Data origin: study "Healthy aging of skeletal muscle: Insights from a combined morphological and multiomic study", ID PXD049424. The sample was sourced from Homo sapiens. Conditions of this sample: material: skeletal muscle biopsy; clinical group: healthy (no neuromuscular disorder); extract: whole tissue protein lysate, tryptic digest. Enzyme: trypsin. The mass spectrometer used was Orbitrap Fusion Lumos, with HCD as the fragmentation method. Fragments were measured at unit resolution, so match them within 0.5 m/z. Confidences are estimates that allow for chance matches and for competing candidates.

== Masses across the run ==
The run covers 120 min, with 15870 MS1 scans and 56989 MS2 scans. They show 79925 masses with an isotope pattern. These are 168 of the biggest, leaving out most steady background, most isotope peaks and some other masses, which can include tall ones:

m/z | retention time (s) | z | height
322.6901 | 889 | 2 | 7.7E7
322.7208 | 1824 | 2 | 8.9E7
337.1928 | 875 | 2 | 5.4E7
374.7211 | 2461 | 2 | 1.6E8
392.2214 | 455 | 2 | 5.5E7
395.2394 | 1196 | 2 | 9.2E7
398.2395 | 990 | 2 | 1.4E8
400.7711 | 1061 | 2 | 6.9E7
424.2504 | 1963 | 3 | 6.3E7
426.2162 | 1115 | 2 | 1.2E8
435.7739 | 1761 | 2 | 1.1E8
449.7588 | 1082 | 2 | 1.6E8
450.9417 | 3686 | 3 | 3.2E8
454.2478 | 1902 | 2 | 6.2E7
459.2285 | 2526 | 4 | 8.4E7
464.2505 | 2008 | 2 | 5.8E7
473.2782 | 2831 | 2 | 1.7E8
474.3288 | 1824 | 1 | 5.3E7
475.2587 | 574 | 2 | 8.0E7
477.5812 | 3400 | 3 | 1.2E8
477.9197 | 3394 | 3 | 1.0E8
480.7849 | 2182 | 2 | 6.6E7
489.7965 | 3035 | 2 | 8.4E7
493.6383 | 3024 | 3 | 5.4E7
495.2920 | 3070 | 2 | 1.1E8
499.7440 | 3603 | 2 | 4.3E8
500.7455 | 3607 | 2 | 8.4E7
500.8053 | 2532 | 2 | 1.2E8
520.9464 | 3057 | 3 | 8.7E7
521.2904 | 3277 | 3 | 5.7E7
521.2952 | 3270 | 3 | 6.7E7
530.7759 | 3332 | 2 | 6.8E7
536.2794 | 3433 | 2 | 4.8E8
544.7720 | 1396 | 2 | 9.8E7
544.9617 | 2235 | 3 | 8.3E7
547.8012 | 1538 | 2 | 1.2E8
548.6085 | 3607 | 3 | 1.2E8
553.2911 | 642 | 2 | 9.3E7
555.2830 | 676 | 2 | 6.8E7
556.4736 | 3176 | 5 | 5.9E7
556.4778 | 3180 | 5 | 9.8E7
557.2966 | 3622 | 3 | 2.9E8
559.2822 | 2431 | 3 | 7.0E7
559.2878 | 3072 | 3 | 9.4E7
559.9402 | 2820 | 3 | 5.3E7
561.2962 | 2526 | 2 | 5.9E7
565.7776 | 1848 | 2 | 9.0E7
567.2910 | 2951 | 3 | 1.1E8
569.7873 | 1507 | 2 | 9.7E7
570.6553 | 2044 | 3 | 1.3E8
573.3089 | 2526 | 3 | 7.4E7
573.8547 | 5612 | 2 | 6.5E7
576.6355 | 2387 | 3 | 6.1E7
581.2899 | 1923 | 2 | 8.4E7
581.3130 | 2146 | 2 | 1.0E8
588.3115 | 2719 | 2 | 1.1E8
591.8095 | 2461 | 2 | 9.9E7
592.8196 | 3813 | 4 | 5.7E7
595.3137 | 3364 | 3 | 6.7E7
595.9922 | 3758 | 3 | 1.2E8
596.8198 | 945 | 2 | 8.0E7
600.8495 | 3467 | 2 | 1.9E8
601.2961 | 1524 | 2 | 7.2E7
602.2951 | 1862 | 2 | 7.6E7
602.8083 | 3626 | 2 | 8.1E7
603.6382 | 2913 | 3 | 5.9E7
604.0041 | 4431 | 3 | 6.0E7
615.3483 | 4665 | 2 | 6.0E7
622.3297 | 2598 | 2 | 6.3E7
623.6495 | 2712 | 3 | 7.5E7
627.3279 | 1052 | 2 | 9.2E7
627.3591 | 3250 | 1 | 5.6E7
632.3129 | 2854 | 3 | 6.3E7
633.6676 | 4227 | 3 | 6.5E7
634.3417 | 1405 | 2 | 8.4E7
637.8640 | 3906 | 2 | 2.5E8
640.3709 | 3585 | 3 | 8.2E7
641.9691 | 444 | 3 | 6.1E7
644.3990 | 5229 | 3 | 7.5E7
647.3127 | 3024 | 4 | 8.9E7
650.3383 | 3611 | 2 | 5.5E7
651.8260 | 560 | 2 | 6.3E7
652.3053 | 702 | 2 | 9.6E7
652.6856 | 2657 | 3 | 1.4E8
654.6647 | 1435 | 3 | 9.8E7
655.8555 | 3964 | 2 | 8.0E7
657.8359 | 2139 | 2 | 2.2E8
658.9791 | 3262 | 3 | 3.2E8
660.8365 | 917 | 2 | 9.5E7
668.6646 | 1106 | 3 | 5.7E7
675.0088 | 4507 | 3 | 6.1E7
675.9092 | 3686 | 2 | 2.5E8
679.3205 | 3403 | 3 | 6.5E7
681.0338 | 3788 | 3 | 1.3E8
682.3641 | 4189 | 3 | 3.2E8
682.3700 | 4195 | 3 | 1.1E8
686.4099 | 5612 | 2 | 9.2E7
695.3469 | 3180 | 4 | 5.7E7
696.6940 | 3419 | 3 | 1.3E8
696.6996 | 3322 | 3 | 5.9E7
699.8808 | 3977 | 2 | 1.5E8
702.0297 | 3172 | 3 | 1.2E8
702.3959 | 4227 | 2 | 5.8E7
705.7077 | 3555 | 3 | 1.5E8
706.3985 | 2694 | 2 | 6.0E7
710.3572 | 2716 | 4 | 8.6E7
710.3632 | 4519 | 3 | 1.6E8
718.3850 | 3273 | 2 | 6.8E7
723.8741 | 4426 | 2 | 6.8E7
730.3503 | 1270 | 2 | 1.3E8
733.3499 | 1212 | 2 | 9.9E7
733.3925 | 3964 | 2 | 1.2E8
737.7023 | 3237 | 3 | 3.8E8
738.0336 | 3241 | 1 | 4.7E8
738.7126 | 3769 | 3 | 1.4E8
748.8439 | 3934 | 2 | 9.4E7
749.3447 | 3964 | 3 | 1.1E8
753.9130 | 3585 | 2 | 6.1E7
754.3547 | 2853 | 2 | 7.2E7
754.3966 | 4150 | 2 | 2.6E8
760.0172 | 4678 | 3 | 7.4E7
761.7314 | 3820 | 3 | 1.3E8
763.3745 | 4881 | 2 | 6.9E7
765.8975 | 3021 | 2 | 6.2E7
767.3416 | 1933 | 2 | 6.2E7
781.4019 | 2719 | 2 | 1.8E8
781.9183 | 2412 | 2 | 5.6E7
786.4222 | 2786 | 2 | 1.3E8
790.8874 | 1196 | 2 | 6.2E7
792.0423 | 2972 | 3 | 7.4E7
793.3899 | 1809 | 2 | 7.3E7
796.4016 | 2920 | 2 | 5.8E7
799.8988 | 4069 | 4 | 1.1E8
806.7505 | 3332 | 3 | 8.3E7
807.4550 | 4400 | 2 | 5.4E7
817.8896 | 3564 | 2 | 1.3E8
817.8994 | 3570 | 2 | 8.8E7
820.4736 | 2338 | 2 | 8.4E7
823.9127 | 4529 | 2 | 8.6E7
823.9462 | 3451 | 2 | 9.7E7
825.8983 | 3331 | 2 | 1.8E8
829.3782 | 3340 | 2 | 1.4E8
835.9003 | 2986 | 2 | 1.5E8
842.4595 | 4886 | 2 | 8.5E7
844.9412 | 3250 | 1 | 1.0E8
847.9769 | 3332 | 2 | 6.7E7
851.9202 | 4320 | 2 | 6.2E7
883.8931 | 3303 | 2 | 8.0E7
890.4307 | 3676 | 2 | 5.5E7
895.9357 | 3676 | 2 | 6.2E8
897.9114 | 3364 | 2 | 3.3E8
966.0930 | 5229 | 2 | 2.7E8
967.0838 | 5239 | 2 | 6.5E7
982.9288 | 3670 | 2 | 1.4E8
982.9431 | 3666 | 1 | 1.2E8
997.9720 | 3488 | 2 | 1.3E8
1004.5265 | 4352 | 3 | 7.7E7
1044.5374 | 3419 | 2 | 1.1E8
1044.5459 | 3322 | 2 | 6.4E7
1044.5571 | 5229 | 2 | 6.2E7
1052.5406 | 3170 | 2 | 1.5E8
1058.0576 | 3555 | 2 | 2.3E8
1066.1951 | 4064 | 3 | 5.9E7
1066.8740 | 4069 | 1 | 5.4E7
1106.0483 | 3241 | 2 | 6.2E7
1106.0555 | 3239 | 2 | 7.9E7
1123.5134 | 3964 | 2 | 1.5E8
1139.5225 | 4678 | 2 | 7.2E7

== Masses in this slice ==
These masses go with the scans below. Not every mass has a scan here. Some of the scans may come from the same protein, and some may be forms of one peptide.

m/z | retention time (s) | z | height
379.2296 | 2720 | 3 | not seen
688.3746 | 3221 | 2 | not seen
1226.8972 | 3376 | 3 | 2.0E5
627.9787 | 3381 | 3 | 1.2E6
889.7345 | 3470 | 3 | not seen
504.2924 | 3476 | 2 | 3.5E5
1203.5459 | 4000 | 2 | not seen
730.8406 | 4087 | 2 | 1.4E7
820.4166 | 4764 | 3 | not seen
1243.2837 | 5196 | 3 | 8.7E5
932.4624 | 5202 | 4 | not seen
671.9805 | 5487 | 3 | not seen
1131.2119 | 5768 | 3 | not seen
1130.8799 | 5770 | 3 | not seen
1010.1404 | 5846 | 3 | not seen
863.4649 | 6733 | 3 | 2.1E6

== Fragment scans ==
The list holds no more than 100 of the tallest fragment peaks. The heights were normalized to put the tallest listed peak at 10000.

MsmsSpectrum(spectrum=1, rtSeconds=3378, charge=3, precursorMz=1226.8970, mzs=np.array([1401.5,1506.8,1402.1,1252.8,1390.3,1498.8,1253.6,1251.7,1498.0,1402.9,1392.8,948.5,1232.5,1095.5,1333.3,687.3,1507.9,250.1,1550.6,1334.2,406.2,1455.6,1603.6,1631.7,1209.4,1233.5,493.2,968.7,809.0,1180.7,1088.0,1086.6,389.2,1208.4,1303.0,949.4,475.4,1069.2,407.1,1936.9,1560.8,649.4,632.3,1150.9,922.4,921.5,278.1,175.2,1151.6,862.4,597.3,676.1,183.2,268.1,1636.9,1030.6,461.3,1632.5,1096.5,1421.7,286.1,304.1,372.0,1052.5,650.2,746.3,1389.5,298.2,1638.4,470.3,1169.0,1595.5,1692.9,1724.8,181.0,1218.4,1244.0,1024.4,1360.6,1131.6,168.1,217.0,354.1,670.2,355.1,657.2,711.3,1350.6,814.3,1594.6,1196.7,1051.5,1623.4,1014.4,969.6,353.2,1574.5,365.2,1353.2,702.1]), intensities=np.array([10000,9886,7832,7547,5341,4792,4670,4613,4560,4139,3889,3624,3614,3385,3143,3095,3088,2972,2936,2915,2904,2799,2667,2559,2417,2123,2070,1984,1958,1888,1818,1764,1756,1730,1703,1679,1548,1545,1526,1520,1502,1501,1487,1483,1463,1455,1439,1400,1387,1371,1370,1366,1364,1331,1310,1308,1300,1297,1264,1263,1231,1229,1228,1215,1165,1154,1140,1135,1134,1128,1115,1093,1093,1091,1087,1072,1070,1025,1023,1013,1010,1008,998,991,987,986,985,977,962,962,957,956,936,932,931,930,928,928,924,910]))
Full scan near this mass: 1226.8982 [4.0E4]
What each peak is:
y1: 175.2
a2: 250.1
b2: 278.1
b3: 406.2
y4: 461.3
b4: 493.2
y6: 687.3
b7-H2O: 746.3
y15^2 or y24-H2O^3: 862.4
y9: 948.5
y9 iso1: 949.4
y17^2: 968.7
y10: 1095.5
y10 iso1: 1096.5
y21^2: 1180.7
y11: 1232.5
y11 iso1: 1233.5
y23^2: 1252.8
y12: 1360.6
y26^2: 1401.5
y14: 1560.8
y31^2: 1636.9
b17-H2O: 1724.8
Candidate peptides:
1. NYQSSSPLPTVGSSYSSPDYSLQHFSSSPESQAR picked at isotope +1 (80%)
Source protein: Tensin-1 (TNS1, Q9HBL0), if the peptide is right

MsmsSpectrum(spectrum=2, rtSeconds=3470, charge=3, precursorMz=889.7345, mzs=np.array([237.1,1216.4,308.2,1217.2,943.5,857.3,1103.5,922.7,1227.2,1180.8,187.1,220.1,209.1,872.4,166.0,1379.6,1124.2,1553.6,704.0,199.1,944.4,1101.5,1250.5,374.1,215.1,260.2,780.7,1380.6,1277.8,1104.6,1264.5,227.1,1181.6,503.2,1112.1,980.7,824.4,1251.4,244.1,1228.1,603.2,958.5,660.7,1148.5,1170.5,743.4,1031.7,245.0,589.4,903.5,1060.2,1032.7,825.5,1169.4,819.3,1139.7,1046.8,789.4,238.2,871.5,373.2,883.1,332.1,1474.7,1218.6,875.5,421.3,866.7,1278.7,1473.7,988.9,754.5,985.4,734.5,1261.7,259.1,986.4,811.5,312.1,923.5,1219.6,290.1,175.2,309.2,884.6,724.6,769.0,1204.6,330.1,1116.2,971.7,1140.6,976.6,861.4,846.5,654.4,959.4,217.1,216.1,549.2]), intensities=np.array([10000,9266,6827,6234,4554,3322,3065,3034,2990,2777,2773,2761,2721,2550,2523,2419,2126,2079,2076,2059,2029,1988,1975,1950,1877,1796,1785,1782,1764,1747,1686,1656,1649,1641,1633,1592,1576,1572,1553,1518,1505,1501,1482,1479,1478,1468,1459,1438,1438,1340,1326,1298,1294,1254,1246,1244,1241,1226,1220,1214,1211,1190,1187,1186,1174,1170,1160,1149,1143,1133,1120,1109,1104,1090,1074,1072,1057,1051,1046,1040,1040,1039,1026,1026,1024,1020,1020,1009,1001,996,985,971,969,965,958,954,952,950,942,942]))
What each peak is:
y1: 175.2
b2: 215.1
b3: 330.1
y4: 603.2
y11^2: 754.5
b7: 819.3
y13^2: 875.5
y7: 943.5
y7 iso1: 944.4
y16^2: 1046.8
y8: 1103.5
y8 iso1: 1104.6
y17^2: 1112.1
y19^2: 1227.2
y9: 1250.5
y9 iso1: 1251.4
y20^2: 1277.8
y10: 1379.6
y10 iso1: 1380.6
Candidate peptides:
1. ITDDMDQVELKEFC[Carbamidomethyl]PNEQNWR (99%)
Source protein: DnaJ homolog subfamily A member 4 (DNAJA4, Q8WW22)

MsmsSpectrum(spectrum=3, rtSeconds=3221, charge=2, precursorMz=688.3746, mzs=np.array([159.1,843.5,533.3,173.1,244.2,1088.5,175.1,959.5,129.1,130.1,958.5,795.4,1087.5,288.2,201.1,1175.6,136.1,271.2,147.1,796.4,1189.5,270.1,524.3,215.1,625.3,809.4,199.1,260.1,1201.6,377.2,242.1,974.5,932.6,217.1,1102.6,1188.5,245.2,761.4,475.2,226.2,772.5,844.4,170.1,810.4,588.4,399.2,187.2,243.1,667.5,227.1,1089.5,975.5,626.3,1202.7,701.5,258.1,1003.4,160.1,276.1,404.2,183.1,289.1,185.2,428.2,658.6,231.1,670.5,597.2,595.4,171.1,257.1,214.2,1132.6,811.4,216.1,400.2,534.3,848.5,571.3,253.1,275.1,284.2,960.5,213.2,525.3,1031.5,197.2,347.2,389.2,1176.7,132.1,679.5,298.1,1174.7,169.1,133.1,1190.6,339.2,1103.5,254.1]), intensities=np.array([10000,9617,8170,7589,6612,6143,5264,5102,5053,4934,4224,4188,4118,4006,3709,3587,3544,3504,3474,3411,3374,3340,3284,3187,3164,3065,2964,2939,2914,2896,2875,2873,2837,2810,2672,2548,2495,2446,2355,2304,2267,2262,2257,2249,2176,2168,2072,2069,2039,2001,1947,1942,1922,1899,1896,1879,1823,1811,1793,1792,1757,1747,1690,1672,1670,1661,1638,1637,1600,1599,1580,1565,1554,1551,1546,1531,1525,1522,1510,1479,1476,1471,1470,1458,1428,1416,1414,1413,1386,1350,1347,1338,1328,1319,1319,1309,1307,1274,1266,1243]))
What each peak is:
y1-H2O: 129.1
y1: 147.1
a2: 173.1
b2-H2O: 183.1
b2: 201.1
a3 or y2: 260.1
b3-H2O: 270.1
b3: 288.2
y3: 389.2
y5: 533.3
y5 iso1: 534.3
y11^2: 588.4
p-H2O^2: 679.5
y7: 761.4
b8: 843.5
b8 iso1: 844.4
y10: 1088.5
y10 iso1: 1089.5
y11: 1175.6
y11 iso1: 1176.7
Candidate peptides:
1. AESITLDLGSQ[Deamidated]IK (85%)
Source protein: Tumor necrosis factor alpha-induced protein 2 (TNFAIP2, Q03169)

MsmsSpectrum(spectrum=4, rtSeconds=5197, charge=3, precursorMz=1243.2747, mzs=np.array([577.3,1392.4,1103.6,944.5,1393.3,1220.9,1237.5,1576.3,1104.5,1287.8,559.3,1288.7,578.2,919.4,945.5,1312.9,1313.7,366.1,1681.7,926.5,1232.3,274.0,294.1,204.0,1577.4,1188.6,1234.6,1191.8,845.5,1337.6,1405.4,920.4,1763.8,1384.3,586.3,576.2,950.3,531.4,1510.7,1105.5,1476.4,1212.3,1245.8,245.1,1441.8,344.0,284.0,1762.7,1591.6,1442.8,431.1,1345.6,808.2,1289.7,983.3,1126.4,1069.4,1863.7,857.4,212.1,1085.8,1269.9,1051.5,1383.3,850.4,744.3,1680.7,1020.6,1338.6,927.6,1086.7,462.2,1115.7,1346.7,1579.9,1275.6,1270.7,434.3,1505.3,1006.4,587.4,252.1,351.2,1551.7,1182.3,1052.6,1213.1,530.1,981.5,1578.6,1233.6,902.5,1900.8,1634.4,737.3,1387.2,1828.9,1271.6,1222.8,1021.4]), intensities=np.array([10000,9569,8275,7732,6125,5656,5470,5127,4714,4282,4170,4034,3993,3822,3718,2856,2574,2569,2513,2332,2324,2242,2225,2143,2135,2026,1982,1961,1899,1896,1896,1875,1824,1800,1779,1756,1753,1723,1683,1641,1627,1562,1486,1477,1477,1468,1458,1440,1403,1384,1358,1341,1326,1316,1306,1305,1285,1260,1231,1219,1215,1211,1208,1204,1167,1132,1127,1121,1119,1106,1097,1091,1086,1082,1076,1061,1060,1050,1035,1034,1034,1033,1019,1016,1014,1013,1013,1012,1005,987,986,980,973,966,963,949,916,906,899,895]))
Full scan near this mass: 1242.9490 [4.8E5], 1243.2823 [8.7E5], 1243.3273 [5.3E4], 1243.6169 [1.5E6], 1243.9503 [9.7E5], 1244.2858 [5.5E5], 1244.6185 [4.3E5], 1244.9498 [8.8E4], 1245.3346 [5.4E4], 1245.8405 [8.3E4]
What each peak is:
y2: 294.1
a4: 434.3
b4: 462.2
y4-H2O or b5-NH3: 559.3
b5: 576.2
y4: 577.3
y4 iso1: 578.2
b7: 744.3
b8: 845.5
y7: 919.4
y7 iso1: 920.4
b9-H2O: 926.5
b9-H2O iso1: 927.6
b9: 944.5
b9 iso1: 945.5
b18^2: 983.3
y8: 1006.4
b29^3 or y28^3: 1051.5
b20^2: 1069.4
y9: 1103.6
y9 iso1: 1104.5
b21^2: 1126.4
b11: 1188.6
y21^2: 1220.9
y10: 1232.3
p-H2O^3: 1237.5
b12: 1287.8
b12 iso1: 1288.7
y11: 1345.6
y11 iso1: 1346.7
y24^2: 1392.4
b26^2: 1405.4
b28^2: 1510.7
b29^2: 1576.3
y13: 1591.6
y15: 1763.8
y16: 1900.8
Candidate peptides:
1. KIGYNPATVPFVPISGWHGDN[Deamidated]MLEPSPNMPWFK (65%)
Source protein: Elongation factor 1-alpha 2 (EEF1A2, Q05639), if the peptide is right

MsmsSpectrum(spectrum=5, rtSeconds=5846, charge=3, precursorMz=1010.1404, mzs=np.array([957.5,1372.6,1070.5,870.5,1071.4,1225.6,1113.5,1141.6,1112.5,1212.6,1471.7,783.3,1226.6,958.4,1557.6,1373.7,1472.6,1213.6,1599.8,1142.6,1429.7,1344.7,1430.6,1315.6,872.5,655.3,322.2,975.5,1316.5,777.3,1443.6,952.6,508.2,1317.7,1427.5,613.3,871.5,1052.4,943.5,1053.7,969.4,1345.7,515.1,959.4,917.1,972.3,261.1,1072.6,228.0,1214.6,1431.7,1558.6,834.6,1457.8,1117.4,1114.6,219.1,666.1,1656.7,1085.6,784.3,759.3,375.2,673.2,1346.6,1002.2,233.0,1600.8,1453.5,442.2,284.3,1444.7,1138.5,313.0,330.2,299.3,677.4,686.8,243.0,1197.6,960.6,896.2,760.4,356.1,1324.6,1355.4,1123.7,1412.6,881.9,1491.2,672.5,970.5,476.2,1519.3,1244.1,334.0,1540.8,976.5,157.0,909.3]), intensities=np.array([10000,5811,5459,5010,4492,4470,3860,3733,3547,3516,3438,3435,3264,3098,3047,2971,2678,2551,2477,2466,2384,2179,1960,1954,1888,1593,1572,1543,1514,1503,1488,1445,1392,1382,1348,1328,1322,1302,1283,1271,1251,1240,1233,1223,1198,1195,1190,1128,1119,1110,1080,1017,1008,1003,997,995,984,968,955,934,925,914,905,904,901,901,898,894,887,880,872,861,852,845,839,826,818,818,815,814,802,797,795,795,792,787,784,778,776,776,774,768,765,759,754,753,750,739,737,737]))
What each peak is:
y1-H2O: 157.0
y2: 322.2
y3: 508.2
b10^2: 613.3
y4: 655.3
b11^2: 686.8
y6: 783.3
y6 iso1: 784.3
y7: 870.5
y7 iso1: 871.5
y8: 957.5
y8 iso1: 958.4
y9: 1070.5
y9 iso1: 1071.4
b9: 1112.5
b20^2: 1123.7
y20^2: 1138.5
y10: 1141.6
y10 iso1: 1142.6
a10: 1197.6
y11: 1212.6
y11 iso1: 1213.6
b10: 1225.6
b10 iso1: 1226.6
y12: 1315.6
y12 iso1: 1316.5
b11: 1372.6
b11 iso1: 1373.7
y13-NH3: 1412.6
y13: 1429.7
y13 iso1: 1430.6
a12: 1443.6
b12: 1471.7
b12 iso1: 1472.6
y14-NH3: 1540.8
y14: 1557.6
y14 iso1: 1558.6
b13: 1599.8
b13 iso1: 1600.8
y15: 1656.7
Candidate peptides:
1. FSTFDRDQDLFVQNCAALSSGAFWFR (99%)
Source protein: Microfibril-associated glycoprotein 4 (MFAP4, P55083)

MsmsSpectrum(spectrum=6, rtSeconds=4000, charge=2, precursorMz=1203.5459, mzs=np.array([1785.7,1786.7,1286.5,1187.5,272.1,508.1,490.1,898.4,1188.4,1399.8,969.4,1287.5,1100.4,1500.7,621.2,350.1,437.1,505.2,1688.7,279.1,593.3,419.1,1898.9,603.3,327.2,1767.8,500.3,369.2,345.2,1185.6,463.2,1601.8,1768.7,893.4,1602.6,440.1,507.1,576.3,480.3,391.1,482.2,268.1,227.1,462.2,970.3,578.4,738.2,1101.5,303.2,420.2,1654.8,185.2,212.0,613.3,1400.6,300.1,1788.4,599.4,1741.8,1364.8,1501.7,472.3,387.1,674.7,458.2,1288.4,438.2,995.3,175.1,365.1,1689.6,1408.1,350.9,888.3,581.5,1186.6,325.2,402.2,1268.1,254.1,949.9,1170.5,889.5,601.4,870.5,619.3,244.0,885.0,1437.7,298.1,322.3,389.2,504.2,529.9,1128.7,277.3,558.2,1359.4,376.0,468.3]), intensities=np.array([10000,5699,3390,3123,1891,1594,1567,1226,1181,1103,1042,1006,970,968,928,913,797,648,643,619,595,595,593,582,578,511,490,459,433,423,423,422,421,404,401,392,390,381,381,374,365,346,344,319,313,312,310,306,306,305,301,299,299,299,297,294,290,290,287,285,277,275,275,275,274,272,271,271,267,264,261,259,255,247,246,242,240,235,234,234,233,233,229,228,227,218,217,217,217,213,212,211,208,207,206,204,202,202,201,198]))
What each peak is:
y1: 175.1
b3: 322.3
y3-H2O: 345.2
y4-H2O: 402.2
b4-H2O: 419.1
y4: 420.2
b4: 437.1
b4 iso1: 438.2
a5: 480.3
b5-H2O: 490.1
y5: 507.1
b5: 508.1
y6: 578.4
a6: 593.3
b6-H2O: 603.3
b6: 621.2
y7: 738.2
y17^2: 893.4
y8: 898.4
y9: 969.4
y9 iso1: 970.3
y10: 1100.4
y10 iso1: 1101.5
y11: 1187.5
y11 iso1: 1188.4
y12: 1286.5
y12 iso1: 1287.5
y13: 1399.8
y13 iso1: 1400.6
b14: 1437.7
y14: 1500.7
y14 iso1: 1501.7
y15: 1601.8
y15 iso1: 1602.6
y16: 1688.7
y16 iso1: 1689.6
y17-H2O: 1767.8
y17: 1785.7
y17 iso1: 1786.7
y18: 1898.9
Candidate peptides:
1. SAYDALPSTTIVSMAC[Carbamidomethyl]C[Carbamidomethyl]ASGSTR (99%)
Source protein: Glycogen debranching enzyme (AGL, P35573)

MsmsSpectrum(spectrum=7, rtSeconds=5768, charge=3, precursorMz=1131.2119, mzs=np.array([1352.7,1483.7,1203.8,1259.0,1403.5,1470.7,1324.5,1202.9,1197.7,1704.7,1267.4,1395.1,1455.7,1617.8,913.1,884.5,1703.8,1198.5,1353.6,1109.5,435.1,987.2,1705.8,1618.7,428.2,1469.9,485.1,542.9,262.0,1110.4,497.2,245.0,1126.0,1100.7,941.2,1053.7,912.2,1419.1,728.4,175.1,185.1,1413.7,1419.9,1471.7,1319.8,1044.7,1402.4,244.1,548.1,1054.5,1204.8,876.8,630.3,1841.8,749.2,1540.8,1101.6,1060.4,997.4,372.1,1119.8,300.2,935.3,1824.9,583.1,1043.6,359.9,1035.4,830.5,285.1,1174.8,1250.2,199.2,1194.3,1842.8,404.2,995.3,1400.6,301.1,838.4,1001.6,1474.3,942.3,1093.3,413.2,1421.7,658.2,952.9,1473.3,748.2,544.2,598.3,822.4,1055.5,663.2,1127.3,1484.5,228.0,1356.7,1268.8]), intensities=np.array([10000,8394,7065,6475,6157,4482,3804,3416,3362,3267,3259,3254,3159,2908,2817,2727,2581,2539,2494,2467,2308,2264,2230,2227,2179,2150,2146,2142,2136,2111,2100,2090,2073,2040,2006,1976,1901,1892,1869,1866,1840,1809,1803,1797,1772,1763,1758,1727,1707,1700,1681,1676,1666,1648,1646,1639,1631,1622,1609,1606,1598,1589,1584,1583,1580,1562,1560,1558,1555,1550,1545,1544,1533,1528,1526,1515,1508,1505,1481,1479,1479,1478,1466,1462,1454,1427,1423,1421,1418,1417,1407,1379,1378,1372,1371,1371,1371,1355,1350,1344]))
What each peak is: no assignments
Candidate peptides: no peptide assigned

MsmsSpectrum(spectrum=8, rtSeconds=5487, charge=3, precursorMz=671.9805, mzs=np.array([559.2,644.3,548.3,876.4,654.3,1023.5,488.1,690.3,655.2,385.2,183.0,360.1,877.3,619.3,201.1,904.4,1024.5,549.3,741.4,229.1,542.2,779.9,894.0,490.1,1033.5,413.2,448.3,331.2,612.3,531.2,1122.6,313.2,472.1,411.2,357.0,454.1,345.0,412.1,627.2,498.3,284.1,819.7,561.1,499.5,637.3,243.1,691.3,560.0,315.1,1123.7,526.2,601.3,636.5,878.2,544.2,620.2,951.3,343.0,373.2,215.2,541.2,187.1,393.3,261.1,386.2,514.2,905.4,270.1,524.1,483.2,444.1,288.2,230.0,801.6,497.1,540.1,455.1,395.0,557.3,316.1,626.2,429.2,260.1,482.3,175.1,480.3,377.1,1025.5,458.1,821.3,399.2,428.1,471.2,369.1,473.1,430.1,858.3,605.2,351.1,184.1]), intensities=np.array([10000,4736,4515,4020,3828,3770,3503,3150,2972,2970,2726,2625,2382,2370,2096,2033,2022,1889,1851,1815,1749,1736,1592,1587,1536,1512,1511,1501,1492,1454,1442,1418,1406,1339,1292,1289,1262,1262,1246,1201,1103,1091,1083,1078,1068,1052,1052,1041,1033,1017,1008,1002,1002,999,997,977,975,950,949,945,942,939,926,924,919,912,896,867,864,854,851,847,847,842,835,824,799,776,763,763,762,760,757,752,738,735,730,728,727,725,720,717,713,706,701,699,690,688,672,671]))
What each peak is:
y1: 175.1
b2-H2O: 183.0
b2: 201.1
a3: 260.1
b3-H2O or y2-H2O: 270.1
y2: 288.2
b5-H2O: 472.1
b5: 490.1
y4: 548.3
y4 iso1: 549.3
b6: 561.1
y5-H2O: 601.3
y5: 619.3
y5 iso1: 620.2
y6: 690.3
y6 iso1: 691.3
b8: 821.3
y8-H2O: 858.3
y8: 876.4
y8 iso1: 877.3
y9: 1023.5
y9 iso1: 1024.5
y10: 1122.6
y10 iso1: 1123.7
Candidate peptides:
1. [Acetyl]-SASSDAEMAVFGEAAPYLR (99%)
Source protein: Myosin-8 (MYH8, P13535)

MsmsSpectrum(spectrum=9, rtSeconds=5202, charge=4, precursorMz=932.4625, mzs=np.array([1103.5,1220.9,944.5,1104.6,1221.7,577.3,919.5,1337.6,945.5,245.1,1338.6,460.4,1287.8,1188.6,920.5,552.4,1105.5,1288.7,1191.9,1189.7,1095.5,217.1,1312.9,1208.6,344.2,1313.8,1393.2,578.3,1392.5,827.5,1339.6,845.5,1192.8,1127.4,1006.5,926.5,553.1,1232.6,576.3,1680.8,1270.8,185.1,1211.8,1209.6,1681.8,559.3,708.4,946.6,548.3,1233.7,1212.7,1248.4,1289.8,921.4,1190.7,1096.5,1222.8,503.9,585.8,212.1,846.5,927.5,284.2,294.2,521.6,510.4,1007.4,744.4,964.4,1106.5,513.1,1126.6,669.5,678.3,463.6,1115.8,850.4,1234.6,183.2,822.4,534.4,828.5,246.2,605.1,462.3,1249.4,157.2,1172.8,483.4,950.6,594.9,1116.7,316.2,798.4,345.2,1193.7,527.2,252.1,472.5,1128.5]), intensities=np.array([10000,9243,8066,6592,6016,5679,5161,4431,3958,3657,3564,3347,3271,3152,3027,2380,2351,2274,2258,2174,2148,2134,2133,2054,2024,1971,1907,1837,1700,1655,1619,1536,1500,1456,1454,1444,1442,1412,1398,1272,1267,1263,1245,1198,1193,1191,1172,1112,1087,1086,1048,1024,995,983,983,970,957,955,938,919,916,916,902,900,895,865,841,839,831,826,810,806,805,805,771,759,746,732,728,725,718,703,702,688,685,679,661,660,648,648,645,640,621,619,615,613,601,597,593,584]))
What each peak is:
y2: 294.2
y7^2: 460.4
b4: 462.3
y8^2: 503.9
b10^2: 521.6
a5: 548.3
y9^2: 552.4
b5-NH3 or y4-H2O: 559.3
b5: 576.3
y4: 577.3
y4 iso1: 578.3
b11^2: 594.9
y5: 708.4
b7: 744.4
y6: 822.4
b8-H2O: 827.5
b8: 845.5
b8 iso1: 846.5
y7: 919.5
y7 iso1: 920.5
b9-H2O: 926.5
b9: 944.5
b9 iso1: 945.5
y16^2: 950.6
y8: 1006.5
y8 iso1: 1007.4
y9: 1103.5
y9 iso1: 1104.6
y19^2: 1115.8
b21^2: 1126.6
b11: 1188.6
b11 iso1: 1189.7
b22^2: 1191.9
y21^2: 1220.9
y10: 1232.6
y10 iso1: 1233.7
b23^2: 1248.4
b12: 1287.8
b12 iso1: 1288.7
b24^2: 1312.9
y24^2: 1392.5
Candidate peptides:
1. KIGYNPATVPFVPISGWHGDNMLEPSPNMPWFK (99%)
Source protein: Elongation factor 1-alpha 2 (EEF1A2, Q05639)

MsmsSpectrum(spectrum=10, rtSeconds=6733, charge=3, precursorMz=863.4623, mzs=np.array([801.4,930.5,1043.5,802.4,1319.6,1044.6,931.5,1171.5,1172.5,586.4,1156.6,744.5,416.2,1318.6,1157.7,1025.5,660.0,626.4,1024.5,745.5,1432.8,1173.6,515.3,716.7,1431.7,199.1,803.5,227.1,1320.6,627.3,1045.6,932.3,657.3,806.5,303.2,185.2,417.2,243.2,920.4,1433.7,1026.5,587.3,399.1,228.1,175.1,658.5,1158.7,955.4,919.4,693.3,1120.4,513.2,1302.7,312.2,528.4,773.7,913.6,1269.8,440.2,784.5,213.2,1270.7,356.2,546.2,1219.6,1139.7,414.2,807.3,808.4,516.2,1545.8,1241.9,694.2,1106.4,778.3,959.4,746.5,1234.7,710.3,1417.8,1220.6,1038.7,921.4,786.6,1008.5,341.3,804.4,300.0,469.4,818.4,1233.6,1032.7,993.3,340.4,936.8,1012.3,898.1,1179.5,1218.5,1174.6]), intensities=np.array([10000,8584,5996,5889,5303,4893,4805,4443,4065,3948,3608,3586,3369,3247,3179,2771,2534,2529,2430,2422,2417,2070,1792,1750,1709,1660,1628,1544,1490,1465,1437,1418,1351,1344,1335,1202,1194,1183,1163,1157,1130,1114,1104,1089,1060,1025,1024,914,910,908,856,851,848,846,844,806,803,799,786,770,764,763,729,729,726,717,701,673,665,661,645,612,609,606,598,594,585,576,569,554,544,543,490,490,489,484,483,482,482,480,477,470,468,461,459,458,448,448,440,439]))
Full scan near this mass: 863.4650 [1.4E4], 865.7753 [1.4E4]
What each peak is:
y1: 175.1
a2: 185.2
b2: 213.2
y2: 303.2
b3: 312.2
y3-NH3: 399.1
y3: 416.2
y3 iso1: 417.2
b4: 440.2
y4: 515.3
y4 iso1: 516.2
y5: 586.4
y5 iso1: 587.3
b6 or y12-H2O^2: 626.4
y6: 657.3
b12^2: 660.0
b13^2: 716.7
y7: 744.5
y8-NH3: 784.5
y8: 801.4
y8 iso1: 802.4
y9: 930.5
y9 iso1: 931.5
b10: 1024.5
y10-H2O: 1025.5
y10: 1043.5
y10 iso1: 1044.6
y11-NH3: 1139.7
y11: 1156.6
y11 iso1: 1157.7
b11: 1171.5
b11 iso1: 1172.5
y12: 1269.8
y12 iso1: 1270.7
b12: 1318.6
b13: 1431.7
Candidate peptides:
1. IVVQGEPGDEFFIILEGSAAVLQR picked at isotope +1 (85%)
Source protein: cAMP-dependent protein kinase type I-alpha regulatory subunit (PRKAR1A, P10644)

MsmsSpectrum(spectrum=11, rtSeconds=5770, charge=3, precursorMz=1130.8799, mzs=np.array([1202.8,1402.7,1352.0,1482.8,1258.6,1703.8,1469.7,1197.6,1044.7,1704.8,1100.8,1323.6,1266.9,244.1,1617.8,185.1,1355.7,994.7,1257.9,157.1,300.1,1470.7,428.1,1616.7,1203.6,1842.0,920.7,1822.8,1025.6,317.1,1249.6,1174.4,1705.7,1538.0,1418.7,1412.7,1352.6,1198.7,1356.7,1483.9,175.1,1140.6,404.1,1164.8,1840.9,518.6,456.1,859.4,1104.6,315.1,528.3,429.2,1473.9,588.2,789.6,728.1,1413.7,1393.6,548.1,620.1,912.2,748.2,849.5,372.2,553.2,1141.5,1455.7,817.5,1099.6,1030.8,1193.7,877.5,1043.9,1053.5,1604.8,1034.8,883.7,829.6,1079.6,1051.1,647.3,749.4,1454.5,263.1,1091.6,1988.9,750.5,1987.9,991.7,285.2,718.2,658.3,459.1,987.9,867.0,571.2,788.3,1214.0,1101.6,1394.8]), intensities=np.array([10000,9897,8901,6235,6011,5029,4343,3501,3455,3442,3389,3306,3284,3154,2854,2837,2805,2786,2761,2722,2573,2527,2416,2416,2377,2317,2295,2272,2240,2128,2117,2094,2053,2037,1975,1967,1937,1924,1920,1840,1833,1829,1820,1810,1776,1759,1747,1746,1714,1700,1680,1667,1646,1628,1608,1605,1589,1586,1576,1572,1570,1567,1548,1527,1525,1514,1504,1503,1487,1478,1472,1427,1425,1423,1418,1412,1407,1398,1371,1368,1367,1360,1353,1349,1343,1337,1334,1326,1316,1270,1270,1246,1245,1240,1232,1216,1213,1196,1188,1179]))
What each peak is:
a2 or y1-H2O: 157.1
y1: 175.1
b2: 185.1
b3: 300.1
b4: 428.1
b5: 588.2
y7: 849.5
b8: 859.4
y19^2: 994.7
y20^2: 1043.9
y9: 1053.5
y21^2: 1100.8
y10: 1140.6
y10 iso1: 1141.5
y23-H2O^2: 1193.7
y11: 1197.6
y11 iso1: 1198.7
y23^2: 1202.8
y24^2: 1266.9
y25^2: 1323.6
y26^2: 1352.0
y13: 1355.7
y13 iso1: 1356.7
y27^2: 1402.7
y14: 1412.7
y14 iso1: 1413.7
y15: 1469.7
y15 iso1: 1470.7
y16: 1616.7
y16 iso1: 1617.8
y17: 1703.8
y17 iso1: 1704.8
y18-H2O: 1822.8
y18: 1840.9
y18 iso1: 1842.0
y19: 1987.9
y19 iso1: 1988.9
Candidate peptides:
1. LADQC[Carbamidomethyl]TGLQGFLVFHSFGGGTGSGFTSLLMER (99%)
Source protein: Tubulin alpha-1B chain (TUBA1B, P68363) (or a close relative)

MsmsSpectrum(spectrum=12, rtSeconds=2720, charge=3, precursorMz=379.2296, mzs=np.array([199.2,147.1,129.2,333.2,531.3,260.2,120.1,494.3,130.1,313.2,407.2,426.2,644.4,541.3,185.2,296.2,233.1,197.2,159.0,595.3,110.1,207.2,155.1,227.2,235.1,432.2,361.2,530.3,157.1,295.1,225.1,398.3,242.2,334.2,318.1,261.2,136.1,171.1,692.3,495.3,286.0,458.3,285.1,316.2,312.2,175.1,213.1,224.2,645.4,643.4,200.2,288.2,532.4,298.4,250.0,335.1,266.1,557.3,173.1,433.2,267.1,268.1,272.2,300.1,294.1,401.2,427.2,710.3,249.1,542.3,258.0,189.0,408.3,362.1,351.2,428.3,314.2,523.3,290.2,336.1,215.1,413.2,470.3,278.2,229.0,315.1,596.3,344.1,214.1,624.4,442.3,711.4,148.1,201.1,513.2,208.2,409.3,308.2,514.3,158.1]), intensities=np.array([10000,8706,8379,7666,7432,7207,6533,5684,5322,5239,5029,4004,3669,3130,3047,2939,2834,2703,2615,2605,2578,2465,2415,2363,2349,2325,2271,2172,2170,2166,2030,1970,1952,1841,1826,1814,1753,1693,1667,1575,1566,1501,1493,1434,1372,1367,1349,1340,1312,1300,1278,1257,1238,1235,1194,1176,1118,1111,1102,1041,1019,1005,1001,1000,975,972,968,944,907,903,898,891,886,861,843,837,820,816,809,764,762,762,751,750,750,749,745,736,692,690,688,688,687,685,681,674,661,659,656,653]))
What each peak is:
F immonium: 120.1
y1-H2O: 129.2
y1: 147.1
b3^2: 157.1
b2-H2O: 224.2
b2-NH3: 225.1
b2: 242.2
y2: 260.2
b3-NH3: 296.2
y5^2: 298.4
b3: 313.2
y3: 407.2
b4: 426.2
b4 iso1: 427.2
y4: 494.3
b5: 541.3
b5 iso1: 542.3
y5: 595.3
y5 iso1: 596.3
b6-H2O: 624.4
y6: 710.3
Candidate peptides:
1. KLALDTSFLK (99%)
Source protein: Leiomodin-3 (LMOD3, Q0VAK6)

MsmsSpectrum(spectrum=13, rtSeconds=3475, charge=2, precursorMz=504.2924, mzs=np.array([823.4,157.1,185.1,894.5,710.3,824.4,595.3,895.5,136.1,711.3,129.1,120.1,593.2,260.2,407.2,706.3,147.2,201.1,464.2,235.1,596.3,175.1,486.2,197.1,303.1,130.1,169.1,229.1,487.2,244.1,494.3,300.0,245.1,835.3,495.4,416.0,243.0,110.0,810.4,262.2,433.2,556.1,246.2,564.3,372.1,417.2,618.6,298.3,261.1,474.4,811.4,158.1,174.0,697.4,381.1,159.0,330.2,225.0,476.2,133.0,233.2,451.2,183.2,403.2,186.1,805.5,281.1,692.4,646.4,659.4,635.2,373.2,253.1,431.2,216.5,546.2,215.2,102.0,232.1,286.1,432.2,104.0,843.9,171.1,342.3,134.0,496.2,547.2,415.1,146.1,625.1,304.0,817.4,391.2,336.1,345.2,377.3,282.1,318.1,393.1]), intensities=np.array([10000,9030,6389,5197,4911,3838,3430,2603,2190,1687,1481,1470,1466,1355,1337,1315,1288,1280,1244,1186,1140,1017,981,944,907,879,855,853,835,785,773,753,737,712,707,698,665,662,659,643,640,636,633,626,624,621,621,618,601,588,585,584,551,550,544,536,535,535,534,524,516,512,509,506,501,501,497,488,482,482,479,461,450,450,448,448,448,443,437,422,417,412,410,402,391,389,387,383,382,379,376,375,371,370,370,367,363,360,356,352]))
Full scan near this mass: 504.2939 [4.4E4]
Relative to scan 12, the neutral mass is about 128.10 Da lighter. The peaks in common include scan 12's y1, y2, y3, y4, y5 and y6. Shifted by that mass: scan 12's b3 to 185.1 (b2 here).
What each peak is:
F immonium: 120.1
y1-H2O: 129.1
y1: 147.2
a2: 157.1
b2: 185.1
y2: 260.2
y3: 407.2
y4-H2O: 476.2
y4: 494.3
y5: 595.3
y5 iso1: 596.3
y6-H2O: 692.4
y6: 710.3
y6 iso1: 711.3
y7-H2O: 805.5
y7: 823.4
y7 iso1: 824.4
y8: 894.5
y8 iso1: 895.5
Candidate peptides:
1. LALDTSFLK (99%)
Source protein: Leiomodin-3 (LMOD3, Q0VAK6)

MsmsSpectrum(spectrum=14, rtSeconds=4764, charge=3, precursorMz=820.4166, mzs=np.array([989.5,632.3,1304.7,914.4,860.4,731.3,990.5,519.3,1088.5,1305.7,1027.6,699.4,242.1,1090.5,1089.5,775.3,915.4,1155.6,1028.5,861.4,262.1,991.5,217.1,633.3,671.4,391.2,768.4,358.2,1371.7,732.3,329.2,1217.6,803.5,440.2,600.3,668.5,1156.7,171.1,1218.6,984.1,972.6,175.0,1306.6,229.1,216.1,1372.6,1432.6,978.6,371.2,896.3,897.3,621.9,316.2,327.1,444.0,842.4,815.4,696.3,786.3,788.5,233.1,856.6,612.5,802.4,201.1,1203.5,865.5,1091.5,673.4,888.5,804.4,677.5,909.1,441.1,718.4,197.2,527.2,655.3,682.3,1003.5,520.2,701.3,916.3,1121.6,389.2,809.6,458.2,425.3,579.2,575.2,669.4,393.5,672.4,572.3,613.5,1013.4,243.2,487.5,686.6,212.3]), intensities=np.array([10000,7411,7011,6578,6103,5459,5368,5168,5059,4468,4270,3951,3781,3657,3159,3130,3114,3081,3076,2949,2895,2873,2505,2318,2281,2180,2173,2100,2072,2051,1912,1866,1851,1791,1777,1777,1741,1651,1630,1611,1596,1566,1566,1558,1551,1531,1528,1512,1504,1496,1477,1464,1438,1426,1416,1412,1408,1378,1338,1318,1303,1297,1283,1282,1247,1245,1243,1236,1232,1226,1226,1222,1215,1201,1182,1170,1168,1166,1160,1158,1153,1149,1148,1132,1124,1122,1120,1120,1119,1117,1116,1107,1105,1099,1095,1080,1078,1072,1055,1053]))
What each peak is:
y1: 175.0
b2: 242.1
y2: 262.1
b3: 371.2
y3: 391.2
y4: 519.3
y4 iso1: 520.2
a5: 572.3
b5: 600.3
b11^2: 621.9
y5: 632.3
y5 iso1: 633.3
a6: 671.4
b6-NH3: 682.3
b12^2: 686.6
b6: 699.4
y6: 731.3
y6 iso1: 732.3
b7-H2O: 768.4
b7: 786.3
y7-H2O: 842.4
y7: 860.4
y7 iso1: 861.4
b8 or b16^2: 914.4
y8: 989.5
y8 iso1: 990.5
b9: 1027.6
b9 iso1: 1028.5
y9: 1088.5
y9 iso1: 1089.5
b19-H2O^2: 1090.5
b10: 1155.6
b10 iso1: 1156.7
y10: 1217.6
y10 iso1: 1218.6
y11: 1304.7
y11 iso1: 1305.7
b12: 1371.7
b12 iso1: 1372.6
y12: 1432.6
Candidate peptides:
1. KLENDVSQLQSEVEEVIQESR (99%)
Source protein: Myosin-8 (MYH8, P13535)

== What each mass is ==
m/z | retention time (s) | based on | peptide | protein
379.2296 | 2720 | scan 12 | KLALDTSFLK | LMOD3
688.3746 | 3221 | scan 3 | AESITLDLGSQ[Deamidated]IK | TNFAIP2
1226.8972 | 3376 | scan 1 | NYQSSSPLPTVGSSYSSPDYSLQHFSSSPESQAR picked at isotope +1 (uncertain) | TNS1, if the peptide is right
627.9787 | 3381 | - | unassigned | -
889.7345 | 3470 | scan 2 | ITDDMDQVELKEFC[Carbamidomethyl]PNEQNWR | DNAJA4
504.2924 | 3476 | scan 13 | LALDTSFLK | LMOD3
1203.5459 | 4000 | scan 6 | SAYDALPSTTIVSMAC[Carbamidomethyl]C[Carbamidomethyl]ASGSTR | AGL
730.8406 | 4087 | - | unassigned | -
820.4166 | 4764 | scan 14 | KLENDVSQLQSEVEEVIQESR | MYH8
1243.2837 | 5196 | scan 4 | KIGYNPATVPFVPISGWHGDN[Deamidated]MLEPSPNMPWFK (uncertain) | EEF1A2, if the peptide is right
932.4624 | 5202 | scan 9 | KIGYNPATVPFVPISGWHGDNMLEPSPNMPWFK | EEF1A2
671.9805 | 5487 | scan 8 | [Acetyl]-SASSDAEMAVFGEAAPYLR | MYH8
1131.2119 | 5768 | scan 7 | unassigned | -
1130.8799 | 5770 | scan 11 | LADQC[Carbamidomethyl]TGLQGFLVFHSFGGGTGSGFTSLLMER | TUBA1B (or a close relative)
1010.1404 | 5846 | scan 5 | FSTFDRDQDLFVQNCAALSSGAFWFR | MFAP4
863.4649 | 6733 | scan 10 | IVVQGEPGDEFFIILEGSAAVLQR picked at isotope +1 | PRKAR1A

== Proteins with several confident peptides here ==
- Scans 8 and 14: 2 peptides of Myosin-8 (MYH8, P13535). These scans cover residues 2-20 and 1732-1752 of its 1937 residues.
- Scans 12 and 13: 2 peptides of Leiomodin-3 (LMOD3, Q0VAK6). These scans cover residues 220-229 of its 560 residues.